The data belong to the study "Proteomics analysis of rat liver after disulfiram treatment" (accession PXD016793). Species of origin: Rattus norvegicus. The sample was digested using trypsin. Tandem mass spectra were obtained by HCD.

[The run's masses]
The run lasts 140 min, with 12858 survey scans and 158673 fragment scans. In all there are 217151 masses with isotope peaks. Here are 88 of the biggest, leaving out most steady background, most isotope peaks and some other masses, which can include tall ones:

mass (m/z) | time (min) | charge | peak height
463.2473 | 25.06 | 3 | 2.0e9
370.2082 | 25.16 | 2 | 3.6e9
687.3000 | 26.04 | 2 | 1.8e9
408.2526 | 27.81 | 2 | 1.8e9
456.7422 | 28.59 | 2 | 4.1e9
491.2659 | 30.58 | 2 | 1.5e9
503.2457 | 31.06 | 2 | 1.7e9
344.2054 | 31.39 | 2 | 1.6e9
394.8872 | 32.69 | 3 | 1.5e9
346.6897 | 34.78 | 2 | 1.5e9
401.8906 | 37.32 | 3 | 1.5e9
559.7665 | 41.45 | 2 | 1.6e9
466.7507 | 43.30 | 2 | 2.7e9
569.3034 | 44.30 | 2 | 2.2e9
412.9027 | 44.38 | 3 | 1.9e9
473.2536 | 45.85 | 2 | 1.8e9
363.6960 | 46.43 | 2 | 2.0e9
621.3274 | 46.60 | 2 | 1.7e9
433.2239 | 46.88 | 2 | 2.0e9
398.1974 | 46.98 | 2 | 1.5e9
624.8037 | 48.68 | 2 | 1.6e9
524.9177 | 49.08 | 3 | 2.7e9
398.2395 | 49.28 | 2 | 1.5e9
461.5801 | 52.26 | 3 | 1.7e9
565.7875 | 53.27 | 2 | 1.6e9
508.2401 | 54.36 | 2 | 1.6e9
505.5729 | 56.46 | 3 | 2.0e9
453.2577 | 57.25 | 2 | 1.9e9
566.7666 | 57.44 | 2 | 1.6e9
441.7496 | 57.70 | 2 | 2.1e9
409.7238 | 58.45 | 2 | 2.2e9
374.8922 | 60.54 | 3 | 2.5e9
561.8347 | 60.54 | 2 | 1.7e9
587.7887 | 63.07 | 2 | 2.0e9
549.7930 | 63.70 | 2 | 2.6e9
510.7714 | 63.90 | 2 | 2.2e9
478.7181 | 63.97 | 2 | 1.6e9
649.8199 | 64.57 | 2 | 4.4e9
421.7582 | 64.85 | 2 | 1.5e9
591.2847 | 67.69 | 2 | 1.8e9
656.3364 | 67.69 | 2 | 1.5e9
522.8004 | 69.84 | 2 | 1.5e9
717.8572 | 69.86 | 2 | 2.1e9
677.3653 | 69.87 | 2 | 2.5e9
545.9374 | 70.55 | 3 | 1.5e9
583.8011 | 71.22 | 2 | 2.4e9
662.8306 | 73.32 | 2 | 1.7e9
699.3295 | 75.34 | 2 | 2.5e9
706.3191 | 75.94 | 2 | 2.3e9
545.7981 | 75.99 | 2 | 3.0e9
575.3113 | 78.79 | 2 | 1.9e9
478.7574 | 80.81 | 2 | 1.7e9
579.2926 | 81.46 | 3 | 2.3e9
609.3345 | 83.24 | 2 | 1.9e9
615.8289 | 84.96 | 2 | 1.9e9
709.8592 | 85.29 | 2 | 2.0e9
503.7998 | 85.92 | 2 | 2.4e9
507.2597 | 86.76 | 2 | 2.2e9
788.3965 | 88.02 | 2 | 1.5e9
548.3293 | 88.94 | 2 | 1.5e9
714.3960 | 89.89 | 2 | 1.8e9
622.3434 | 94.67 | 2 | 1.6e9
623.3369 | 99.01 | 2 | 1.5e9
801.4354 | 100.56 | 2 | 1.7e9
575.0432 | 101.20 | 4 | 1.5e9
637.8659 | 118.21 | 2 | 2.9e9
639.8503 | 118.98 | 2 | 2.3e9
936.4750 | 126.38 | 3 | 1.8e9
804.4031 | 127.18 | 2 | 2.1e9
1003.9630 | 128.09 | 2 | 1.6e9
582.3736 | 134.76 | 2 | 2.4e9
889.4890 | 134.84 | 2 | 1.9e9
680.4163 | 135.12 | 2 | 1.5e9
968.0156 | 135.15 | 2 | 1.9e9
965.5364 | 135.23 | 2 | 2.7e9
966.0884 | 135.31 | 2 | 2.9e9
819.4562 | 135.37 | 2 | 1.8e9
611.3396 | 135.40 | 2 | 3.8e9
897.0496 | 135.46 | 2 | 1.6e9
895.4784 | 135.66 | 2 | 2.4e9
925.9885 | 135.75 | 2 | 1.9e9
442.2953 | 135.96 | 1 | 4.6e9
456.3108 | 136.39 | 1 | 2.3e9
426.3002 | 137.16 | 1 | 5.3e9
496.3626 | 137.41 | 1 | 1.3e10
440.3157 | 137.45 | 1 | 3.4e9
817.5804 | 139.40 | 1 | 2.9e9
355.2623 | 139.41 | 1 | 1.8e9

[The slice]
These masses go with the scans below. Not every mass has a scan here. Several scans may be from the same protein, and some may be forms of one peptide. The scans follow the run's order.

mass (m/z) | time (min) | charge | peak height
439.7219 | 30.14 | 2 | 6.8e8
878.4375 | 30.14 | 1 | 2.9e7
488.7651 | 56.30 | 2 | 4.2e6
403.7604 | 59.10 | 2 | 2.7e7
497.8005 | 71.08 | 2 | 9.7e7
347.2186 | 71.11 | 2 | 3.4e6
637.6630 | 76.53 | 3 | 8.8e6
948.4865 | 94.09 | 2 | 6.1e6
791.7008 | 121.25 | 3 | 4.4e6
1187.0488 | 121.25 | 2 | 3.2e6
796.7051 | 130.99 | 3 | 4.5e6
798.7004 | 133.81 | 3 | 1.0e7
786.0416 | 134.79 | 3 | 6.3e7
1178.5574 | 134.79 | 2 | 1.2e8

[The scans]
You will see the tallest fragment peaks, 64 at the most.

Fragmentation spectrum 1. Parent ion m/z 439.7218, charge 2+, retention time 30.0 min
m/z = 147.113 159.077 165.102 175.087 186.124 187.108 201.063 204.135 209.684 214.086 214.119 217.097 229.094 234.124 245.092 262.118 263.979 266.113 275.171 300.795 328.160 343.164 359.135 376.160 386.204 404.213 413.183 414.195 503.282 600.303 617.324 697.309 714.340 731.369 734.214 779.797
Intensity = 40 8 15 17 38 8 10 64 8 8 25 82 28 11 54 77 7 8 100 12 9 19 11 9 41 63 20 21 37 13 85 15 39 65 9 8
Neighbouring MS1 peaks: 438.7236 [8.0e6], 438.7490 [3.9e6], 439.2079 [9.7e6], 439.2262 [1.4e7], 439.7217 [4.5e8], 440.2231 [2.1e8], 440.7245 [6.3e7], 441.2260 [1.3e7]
Peptide matches: {"FNNVEAGK": 0.99}
Source protein: Hydroxymethylglutaryl-CoA synthase, mitochondrial (Hmgcs2, P22791)
Fragment annotation: {"147.113": "y(1)", "186.124": "y(2)-H2O", "187.108": "y(2)-NH3", "204.135": "y(2)", "214.119": "NV internal", "229.094": "NN internal", "234.124": "a(2)", "245.092": "b(2)-NH3", "262.118": "b(2)", "275.171": "y(3)", "328.160": "NNV internal", "343.164": "NVE internal", "359.135": "b(3)-NH3", "376.160": "b(3)", "386.204": "y(4)-H2O", "404.213": "y(4)", "414.195": "NVEA internal", "503.282": "y(5)", "600.303": "y(6)-NH3", "617.324": "y(6)", "714.340": "y(7)-NH3", "731.369": "y(7)"}

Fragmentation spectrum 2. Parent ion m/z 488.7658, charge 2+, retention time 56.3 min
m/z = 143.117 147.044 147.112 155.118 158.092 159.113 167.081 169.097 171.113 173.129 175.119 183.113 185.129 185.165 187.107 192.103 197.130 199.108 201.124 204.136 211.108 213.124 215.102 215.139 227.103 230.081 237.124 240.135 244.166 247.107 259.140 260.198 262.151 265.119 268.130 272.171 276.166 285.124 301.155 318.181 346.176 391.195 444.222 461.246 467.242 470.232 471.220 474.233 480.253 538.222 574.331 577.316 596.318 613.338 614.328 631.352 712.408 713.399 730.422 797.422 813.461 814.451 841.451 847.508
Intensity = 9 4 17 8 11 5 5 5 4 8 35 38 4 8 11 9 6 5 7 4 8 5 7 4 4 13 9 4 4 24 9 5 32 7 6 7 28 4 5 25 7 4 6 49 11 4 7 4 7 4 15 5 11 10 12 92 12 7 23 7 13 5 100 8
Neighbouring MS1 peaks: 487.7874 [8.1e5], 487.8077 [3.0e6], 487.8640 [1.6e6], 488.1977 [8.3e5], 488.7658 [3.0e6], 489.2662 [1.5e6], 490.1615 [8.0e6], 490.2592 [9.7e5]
Peptide matches: {"YT[Dehydrated]VGLGQTR": 0.85, "anything else": 0.15}
Source protein: Hydroxymethylglutaryl-CoA synthase, mitochondrial (Hmgcs2, P22791)
Fragment annotation: {"143.117": "GL-CO internal", "155.118": "T[Dehydrated]V-CO internal", "158.092": "y(1)-NH3", "171.113": "GL internal", "175.119": "y(1)", "183.113": "T[Dehydrated]V internal", "240.135": "T[Dehydrated]VG internal", "247.107": "b(2)", "259.140": "y(2)-NH3", "276.166": "y(2)", "318.181": "a(3)", "346.176": "b(3)", "444.222": "y(4)-NH3", "461.246": "y(4)", "480.253": "precursor-NH3++", "574.331": "y(5)", "613.338": "y(6)-H2O", "614.328": "y(6)-NH3", "631.352": "y(6)", "712.408": "y(7)-H2O", "713.399": "y(7)-NH3", "730.422": "y(7)", "813.461": "y(8)"}

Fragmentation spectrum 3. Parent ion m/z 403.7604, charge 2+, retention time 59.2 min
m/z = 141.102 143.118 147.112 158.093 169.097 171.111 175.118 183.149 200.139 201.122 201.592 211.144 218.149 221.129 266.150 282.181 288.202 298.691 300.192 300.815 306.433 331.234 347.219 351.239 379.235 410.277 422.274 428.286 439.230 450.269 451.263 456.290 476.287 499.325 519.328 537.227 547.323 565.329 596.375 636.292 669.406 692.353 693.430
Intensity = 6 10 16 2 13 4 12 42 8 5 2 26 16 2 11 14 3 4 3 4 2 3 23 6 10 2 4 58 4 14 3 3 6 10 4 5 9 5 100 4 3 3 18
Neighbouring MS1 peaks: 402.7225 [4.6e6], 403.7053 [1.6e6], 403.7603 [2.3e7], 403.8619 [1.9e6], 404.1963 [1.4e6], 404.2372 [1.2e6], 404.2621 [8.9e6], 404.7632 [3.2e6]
Peptide matches: {"IPPAPLAK": 0.99}
Source protein: Hydroxymethylglutaryl-CoA synthase, mitochondrial (Hmgcs2, P22791)
Fragment annotation: {"141.102": "PA-CO internal", "147.112": "y(1)", "169.097": "PA internal", "183.149": "a(2)", "200.139": "y(2)-H2O", "201.122": "y(2)-NH3", "211.144": "b(2)", "218.149": "y(2)", "266.150": "PPA internal", "282.181": "APL internal", "298.691": "y(6)++", "331.234": "y(3)", "347.219": "y(7)++", "351.239": "a(4)", "379.235": "b(4)", "410.277": "y(4)-H2O", "428.286": "y(4)", "450.269": "PAPLA internal", "476.287": "b(5)", "499.325": "y(5)", "547.323": "PPAPLA internal", "596.375": "y(6)", "693.430": "y(7)"}

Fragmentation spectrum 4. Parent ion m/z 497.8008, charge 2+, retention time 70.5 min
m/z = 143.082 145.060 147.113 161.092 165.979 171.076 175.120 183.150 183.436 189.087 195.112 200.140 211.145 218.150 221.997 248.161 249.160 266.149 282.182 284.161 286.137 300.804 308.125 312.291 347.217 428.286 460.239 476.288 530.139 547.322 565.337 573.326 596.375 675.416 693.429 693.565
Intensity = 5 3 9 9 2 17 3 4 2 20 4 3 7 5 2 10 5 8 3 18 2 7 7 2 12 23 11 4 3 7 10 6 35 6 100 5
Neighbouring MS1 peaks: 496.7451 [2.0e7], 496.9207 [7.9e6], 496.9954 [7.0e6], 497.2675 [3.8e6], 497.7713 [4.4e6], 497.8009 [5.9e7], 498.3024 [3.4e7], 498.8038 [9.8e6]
Relative to scan 3, the neutral mass is about 188.08 Da heavier. The peaks in common include that scan's y(1), y(2), y(4), y(6), y(7) and y(7)++.
Peptide matches: {"STIPPAPLAK": 0.99}
Source protein: Hydroxymethylglutaryl-CoA synthase, mitochondrial (Hmgcs2, P22791)
Fragment annotation: {"147.113": "y(1)", "161.092": "a(2)", "171.076": "b(2)-H2O", "183.150": "IP-CO internal", "189.087": "b(2)", "195.112": "PP internal", "200.140": "y(2)-H2O", "211.145": "IP internal", "218.150": "y(2)", "266.149": "PPA internal", "282.182": "APL internal", "284.161": "b(3)-H2O", "347.217": "y(7)++", "428.286": "y(4)", "476.288": "PPAPL internal", "547.322": "PPAPLA internal", "596.375": "y(6)", "693.429": "y(7)"}

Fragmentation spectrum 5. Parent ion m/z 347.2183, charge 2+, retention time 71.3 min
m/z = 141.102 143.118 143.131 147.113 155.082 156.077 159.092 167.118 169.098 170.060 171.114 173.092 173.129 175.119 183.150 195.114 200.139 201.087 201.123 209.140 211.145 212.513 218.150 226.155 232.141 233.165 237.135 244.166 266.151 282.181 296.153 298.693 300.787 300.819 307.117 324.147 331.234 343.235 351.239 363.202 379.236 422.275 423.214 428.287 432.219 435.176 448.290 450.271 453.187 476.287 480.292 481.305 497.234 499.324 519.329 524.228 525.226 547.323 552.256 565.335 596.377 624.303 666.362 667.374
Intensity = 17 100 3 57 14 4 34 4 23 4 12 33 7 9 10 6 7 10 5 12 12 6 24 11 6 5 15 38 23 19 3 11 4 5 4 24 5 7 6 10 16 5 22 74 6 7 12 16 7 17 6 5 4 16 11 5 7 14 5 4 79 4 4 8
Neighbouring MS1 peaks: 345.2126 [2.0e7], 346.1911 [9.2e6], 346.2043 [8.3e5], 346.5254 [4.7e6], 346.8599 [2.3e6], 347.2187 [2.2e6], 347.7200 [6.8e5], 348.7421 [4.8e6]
Against scan 3, the neutral mass is about 113.08 Da lighter. Recurring here: that scan's y(1), y(2), y(3), y(4), y(5), y(6) and y(6)++. Moved by the same mass: scan 3's b(4) to 266.151 (b(3) here), b(5) to 363.202 (b(4) here).
Peptide matches: {"PPAPLAK": 0.99}
Source protein: Hydroxymethylglutaryl-CoA synthase, mitochondrial (Hmgcs2, P22791)
Fragment annotation: {"147.113": "y(1)", "167.118": "a(2)", "195.114": "b(2)", "200.139": "y(2)-H2O", "201.123": "y(2)-NH3", "218.150": "y(2)", "266.151": "b(3)", "282.181": "APL internal", "298.693": "y(6)++", "331.234": "y(3)", "363.202": "b(4)", "379.236": "PAPL internal", "428.287": "y(4)", "448.290": "a(5)", "450.271": "PAPLA internal", "476.287": "b(5)", "499.324": "y(5)", "519.329": "a(6)", "547.323": "b(6)", "596.377": "y(6)"}

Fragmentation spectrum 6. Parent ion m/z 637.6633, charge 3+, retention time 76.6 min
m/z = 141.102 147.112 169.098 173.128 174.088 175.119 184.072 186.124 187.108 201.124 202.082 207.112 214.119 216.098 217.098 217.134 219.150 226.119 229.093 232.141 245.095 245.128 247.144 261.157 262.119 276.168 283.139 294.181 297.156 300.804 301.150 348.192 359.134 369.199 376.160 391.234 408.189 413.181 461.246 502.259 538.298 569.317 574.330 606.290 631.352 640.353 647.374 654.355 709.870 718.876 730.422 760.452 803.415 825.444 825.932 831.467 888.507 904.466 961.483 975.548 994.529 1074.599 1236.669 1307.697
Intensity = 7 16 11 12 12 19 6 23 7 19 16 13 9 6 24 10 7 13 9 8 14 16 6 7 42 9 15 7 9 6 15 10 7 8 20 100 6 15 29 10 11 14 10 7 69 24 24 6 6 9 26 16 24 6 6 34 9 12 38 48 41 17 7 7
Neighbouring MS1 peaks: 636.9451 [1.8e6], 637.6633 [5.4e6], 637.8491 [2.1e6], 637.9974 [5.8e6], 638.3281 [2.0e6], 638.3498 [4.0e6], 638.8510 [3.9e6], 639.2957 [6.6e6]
Compared with scan 1, the neutral mass is about 1032.54 Da heavier. Shared peaks include that scan's b(2) and b(3). Shifted by that mass: scan 1's y(2) to 1236.669 (y(11) here), y(3) to 1307.697 (y(12) here).
Peptide matches: {"FNNVEAGK[Carbamidomethyl]YTVGLGQTR": 0.75, "anything else": 0.25}
Source protein: Hydroxymethylglutaryl-CoA synthase, mitochondrial (Hmgcs2, P22791), if the peptide is right
Fragment annotation: {"175.119": "y(1)", "245.095": "b(2)-NH3", "262.119": "b(2)", "276.168": "y(2)", "359.134": "b(3)-NH3", "376.160": "b(3)", "461.246": "y(4)", "574.330": "y(5)", "631.352": "y(6)", "654.355": "y(12)++", "709.870": "y(13)-H2O++", "718.876": "y(13)++", "730.422": "y(7)", "825.444": "y(15)++", "831.467": "y(8)", "994.529": "y(9)", "1236.669": "y(11)", "1307.697": "y(12)"}

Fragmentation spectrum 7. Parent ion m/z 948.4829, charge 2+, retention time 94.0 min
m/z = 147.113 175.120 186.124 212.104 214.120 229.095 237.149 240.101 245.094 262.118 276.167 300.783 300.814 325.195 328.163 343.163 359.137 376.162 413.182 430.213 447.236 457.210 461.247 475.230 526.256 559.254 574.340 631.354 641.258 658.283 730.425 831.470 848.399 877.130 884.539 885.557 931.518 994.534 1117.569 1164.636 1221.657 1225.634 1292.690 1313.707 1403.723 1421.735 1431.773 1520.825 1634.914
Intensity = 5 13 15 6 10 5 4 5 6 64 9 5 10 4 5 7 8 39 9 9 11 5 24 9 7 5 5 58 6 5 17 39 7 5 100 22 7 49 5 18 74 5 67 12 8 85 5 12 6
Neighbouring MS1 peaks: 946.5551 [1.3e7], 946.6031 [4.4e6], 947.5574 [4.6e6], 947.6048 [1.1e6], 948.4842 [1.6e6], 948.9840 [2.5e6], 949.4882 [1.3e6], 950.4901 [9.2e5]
Relative to scan 1, the neutral mass is about 1017.52 Da heavier. Recurring here: scan 1's b(2) and b(3). Moved by the same mass: scan 1's y(1) to 1164.636 (y(10) here), y(2) to 1221.657 (y(11) here), y(3) to 1292.690 (y(12) here), y(4) to 1421.735 (y(13) here), y(5) to 1520.825 (y(14) here).
Peptide matches: {"FNNVEAGK[Acetyl]YTVGLGQTR": 0.90}
Source protein: Hydroxymethylglutaryl-CoA synthase, mitochondrial (Hmgcs2, P22791)
Fragment annotation: {"175.120": "y(1)", "186.124": "NV-CO internal", "214.120": "NV internal", "229.095": "NN internal", "245.094": "b(2)-NH3", "262.118": "b(2)", "276.167": "y(2)", "328.163": "NNV internal", "343.163": "NVE internal", "359.137": "b(3)-NH3", "376.162": "b(3)", "447.236": "a(4)", "461.247": "y(4)", "475.230": "b(4)", "574.340": "y(5)", "631.354": "y(6)", "658.283": "b(6)-NH3", "730.425": "y(7)", "831.470": "y(8)", "994.534": "y(9)", "1164.636": "y(10)", "1221.657": "y(11)", "1292.690": "y(12)", "1403.723": "y(13)-H2O", "1421.735": "y(13)", "1520.825": "y(14)"}

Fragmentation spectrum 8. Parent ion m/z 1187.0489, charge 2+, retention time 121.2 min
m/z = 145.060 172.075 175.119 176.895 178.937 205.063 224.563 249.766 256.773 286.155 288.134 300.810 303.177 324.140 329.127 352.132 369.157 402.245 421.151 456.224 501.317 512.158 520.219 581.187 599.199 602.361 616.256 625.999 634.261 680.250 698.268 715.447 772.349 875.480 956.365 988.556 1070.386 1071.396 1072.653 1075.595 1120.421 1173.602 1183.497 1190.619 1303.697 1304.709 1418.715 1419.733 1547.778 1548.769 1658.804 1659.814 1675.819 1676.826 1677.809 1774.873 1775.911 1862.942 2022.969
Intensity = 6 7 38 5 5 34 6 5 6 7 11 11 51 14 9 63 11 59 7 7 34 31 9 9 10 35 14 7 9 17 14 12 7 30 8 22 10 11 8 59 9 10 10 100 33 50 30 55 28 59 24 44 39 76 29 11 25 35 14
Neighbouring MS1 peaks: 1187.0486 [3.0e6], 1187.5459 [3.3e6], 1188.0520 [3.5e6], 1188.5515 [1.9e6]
Peptide matches: {"M[Oxidation]GFC[Carbamidomethyl]SVQEDIN[Deamidated]SLC[Carbamidomethyl]LTVVQR": 0.99}
Source protein: Hydroxymethylglutaryl-CoA synthase, mitochondrial (Hmgcs2, P22791)
Fragment annotation: {"175.119": "y(1)", "205.063": "b(2)", "286.155": "y(2)-NH3", "288.134": "b(3)-CH4SO", "303.177": "y(2)", "324.140": "a(3)", "352.132": "b(3)", "402.245": "y(3)", "501.317": "y(4)", "512.158": "b(4)", "581.187": "b(5)-H2O", "599.199": "b(5)", "602.361": "y(5)", "634.261": "b(6)-CH4SO", "680.250": "b(6)-H2O", "698.268": "b(6)", "715.447": "y(6)", "875.480": "y(7)", "988.556": "y(8)", "1070.386": "b(9)", "1071.396": "b(9) isotope", "1075.595": "y(9)", "1173.602": "y(10)-NH3", "1183.497": "b(10)", "1190.619": "y(10)", "1303.697": "y(11)", "1304.709": "y(11) isotope", "1418.715": "y(12)", "1547.778": "y(13)", "1658.804": "y(14)-NH3", "1659.814": "y(14)-NH3 isotope", "1675.819": "y(14)", "1676.826": "y(14) isotope", "1774.873": "y(15)"}

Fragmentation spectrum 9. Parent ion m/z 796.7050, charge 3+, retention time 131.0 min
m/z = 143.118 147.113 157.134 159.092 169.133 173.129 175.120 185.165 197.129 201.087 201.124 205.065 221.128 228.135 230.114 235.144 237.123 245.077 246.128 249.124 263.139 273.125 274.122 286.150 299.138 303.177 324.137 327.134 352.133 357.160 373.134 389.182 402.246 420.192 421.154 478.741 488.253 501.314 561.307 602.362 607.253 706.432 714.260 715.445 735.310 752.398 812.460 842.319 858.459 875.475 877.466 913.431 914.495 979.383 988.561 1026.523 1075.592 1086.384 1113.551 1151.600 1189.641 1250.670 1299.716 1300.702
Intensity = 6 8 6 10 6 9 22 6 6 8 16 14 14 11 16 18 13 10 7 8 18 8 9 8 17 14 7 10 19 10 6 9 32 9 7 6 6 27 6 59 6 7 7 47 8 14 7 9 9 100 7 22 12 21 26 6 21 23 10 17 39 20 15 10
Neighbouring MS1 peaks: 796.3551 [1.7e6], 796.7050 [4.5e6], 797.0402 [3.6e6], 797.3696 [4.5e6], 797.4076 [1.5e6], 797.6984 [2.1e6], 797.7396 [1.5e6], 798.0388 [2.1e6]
Compared with scan 8, this peptide measures about 15.01 Da heavier. Recurring here: that scan's y(2), y(3), y(4), y(5), y(6), y(7), y(8) and y(9).
Peptide matches: {"M[Dioxidation]GFC[Carbamidomethyl]SVQEDINSLC[Carbamidomethyl]LTVVQR": 0.80, "anything else": 0.20}
Source protein: Hydroxymethylglutaryl-CoA synthase, mitochondrial (Hmgcs2, P22791), if the peptide is right
Fragment annotation: {"173.129": "SL-CO internal", "175.120": "y(1)", "201.124": "SL internal", "228.135": "VQ internal", "245.077": "ED internal", "246.128": "LC[Carbamidomethyl]-CO internal", "274.122": "LC[Carbamidomethyl] internal", "286.150": "y(2)-NH3", "303.177": "y(2)", "373.134": "QED internal", "402.246": "y(3)", "488.253": "LC[Carbamidomethyl]LT internal", "501.314": "y(4)", "602.362": "y(5)", "714.260": "b(6)", "715.445": "y(6)", "842.319": "b(7)", "858.459": "y(7)-NH3", "875.475": "y(7)", "988.561": "y(8)", "1075.592": "y(9)", "1086.384": "b(9)", "1189.641": "y(10)"}

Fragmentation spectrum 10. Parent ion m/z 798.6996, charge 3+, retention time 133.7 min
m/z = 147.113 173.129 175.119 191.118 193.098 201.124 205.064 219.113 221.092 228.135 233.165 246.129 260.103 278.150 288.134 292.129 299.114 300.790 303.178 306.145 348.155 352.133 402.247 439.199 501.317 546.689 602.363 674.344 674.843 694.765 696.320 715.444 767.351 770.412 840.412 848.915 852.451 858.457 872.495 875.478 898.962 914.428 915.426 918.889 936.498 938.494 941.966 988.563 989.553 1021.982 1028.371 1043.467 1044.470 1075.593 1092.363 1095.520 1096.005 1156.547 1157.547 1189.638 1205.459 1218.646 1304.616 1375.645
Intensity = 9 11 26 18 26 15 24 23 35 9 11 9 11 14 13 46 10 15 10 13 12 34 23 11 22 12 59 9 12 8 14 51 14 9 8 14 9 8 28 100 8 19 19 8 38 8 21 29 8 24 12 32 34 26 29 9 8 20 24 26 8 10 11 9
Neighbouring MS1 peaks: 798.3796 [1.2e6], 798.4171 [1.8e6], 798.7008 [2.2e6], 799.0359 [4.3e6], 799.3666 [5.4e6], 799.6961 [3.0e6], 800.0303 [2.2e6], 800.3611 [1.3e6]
Compared with scan 8, this peptide measures about 20.99 Da heavier. Recurring here: scan 8's y(2), y(3), y(4), y(5), y(6), y(7), y(8) and y(9).
Peptide matches: {"M[Oxidation]GFC[Carbamidomethyl]SVQEDINSLC[Carbamidomethyl]LTVVQR plus a sodium ion in place of a proton (+21.982 Da), site not determined": 0.90}
Source protein: Hydroxymethylglutaryl-CoA synthase, mitochondrial (Hmgcs2, P22791)
Fragment annotation: {"173.129": "SL-CO internal", "175.119": "y(1)", "201.124": "SL internal", "205.064": "b(2)", "228.135": "VQ internal", "288.134": "b(3)-CH4SO", "303.178": "y(2)", "352.133": "b(3)", "402.247": "y(3)", "501.317": "y(4)", "602.363": "y(5)", "715.444": "y(6)", "840.412": "y(14)-NH3++", "848.915": "y(14)++", "858.457": "y(7)-NH3", "875.478": "y(7)", "941.966": "y(16)++", "988.563": "y(8)", "1021.982": "y(17)++", "1028.371": "b(9)-CH4SO", "1075.593": "y(9)", "1095.520": "y(18)++", "1189.638": "y(10)", "1205.459": "b(10)"}

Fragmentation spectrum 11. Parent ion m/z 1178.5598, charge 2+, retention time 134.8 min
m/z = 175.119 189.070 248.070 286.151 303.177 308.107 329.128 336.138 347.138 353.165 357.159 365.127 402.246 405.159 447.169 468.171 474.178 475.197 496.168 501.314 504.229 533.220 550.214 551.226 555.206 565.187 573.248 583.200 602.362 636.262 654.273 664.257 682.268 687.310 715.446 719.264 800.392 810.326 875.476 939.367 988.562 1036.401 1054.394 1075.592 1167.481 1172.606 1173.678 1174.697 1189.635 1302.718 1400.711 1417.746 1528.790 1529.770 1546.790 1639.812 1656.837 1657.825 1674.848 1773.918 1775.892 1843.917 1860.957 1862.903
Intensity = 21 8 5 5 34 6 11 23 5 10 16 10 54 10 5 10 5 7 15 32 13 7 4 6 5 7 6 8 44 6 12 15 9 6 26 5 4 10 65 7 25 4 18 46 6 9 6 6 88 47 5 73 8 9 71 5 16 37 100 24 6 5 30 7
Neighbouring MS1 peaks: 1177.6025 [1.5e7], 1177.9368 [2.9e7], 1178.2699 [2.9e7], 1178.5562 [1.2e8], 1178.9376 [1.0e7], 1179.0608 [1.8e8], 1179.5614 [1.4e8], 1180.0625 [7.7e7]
Against scan 8, the neutral mass is about 16.98 Da lighter. Shared peaks include scan 8's y(2), y(3), y(4), y(5), y(6), y(7), y(8) and y(9).
Peptide matches: {"MGFC[Carbamidomethyl]SVQEDINSLC[Carbamidomethyl]LTVVQR": 0.99}
Source protein: Hydroxymethylglutaryl-CoA synthase, mitochondrial (Hmgcs2, P22791)
Fragment annotation: {"175.119": "y(1)", "189.070": "b(2)", "248.070": "C[Carbamidomethyl]S internal", "286.151": "y(2)-NH3", "303.177": "y(2)", "308.107": "FC[Carbamidomethyl] internal", "329.128": "C[Carbamidomethyl]SV-H2O internal", "336.138": "b(3)", "347.138": "C[Carbamidomethyl]SV internal", "365.127": "GFC[Carbamidomethyl] internal", "402.246": "y(3)", "468.171": "a(4)", "475.197": "C[Carbamidomethyl]SVQ internal", "496.168": "b(4)", "501.314": "y(4)", "555.206": "a(5)", "565.187": "b(5)-H2O", "583.200": "b(5)", "602.362": "y(5)", "654.273": "a(6)", "664.257": "b(6)-H2O", "682.268": "b(6)", "715.446": "y(6)", "810.326": "b(7)", "875.476": "y(7)", "939.367": "b(8)", "988.562": "y(8)", "1054.394": "b(9)", "1075.592": "y(9)", "1167.481": "b(10)", "1172.606": "y(10)-NH3", "1189.635": "y(10)", "1302.718": "y(11)", "1400.711": "y(12)-NH3", "1417.746": "y(12)", "1528.790": "y(13)-H2O", "1529.770": "y(13)-NH3", "1546.790": "y(13)", "1656.837": "y(14)-H2O", "1657.825": "y(14)-NH3", "1674.848": "y(14)", "1773.918": "y(15)", "1843.917": "y(16)-NH3", "1860.957": "y(16)"}

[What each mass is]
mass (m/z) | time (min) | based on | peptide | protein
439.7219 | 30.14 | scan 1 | FNNVEAGK | Hmgcs2
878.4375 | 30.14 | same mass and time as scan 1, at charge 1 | FNNVEAGK | Hmgcs2
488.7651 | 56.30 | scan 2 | YT[Dehydrated]VGLGQTR | Hmgcs2
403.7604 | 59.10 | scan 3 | IPPAPLAK | Hmgcs2
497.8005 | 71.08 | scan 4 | STIPPAPLAK | Hmgcs2
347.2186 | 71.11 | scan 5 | PPAPLAK | Hmgcs2
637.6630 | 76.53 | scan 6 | FNNVEAGK[Carbamidomethyl]YTVGLGQTR (uncertain) | Hmgcs2, if the peptide is right
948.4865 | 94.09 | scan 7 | FNNVEAGK[Acetyl]YTVGLGQTR | Hmgcs2
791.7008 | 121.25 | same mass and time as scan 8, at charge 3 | M[Oxidation]GFC[Carbamidomethyl]SVQEDIN[Deamidated]SLC[Carbamidomethyl]LTVVQR | Hmgcs2
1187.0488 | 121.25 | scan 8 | M[Oxidation]GFC[Carbamidomethyl]SVQEDIN[Deamidated]SLC[Carbamidomethyl]LTVVQR | Hmgcs2
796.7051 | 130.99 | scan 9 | M[Dioxidation]GFC[Carbamidomethyl]SVQEDINSLC[Carbamidomethyl]LTVVQR (uncertain) | Hmgcs2, if the peptide is right
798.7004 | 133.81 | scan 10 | M[Oxidation]GFC[Carbamidomethyl]SVQEDINSLC[Carbamidomethyl]LTVVQR with a sodium ion in place of a proton (+21.982 Da) (unlocalised) | Hmgcs2
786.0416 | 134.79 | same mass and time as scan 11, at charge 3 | MGFC[Carbamidomethyl]SVQEDINSLC[Carbamidomethyl]LTVVQR | Hmgcs2
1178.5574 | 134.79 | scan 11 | MGFC[Carbamidomethyl]SVQEDINSLC[Carbamidomethyl]LTVVQR | Hmgcs2

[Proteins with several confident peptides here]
- Scans 1, 2, 3, 4, 5, 7, 8, 10 and 11: 7 peptides of Hydroxymethylglutaryl-CoA synthase, mitochondrial (Hmgcs2, P22791). These scans cover residues 37-46 and 76-112 of its 508 residues. Scans 6 and 9 may belong here too.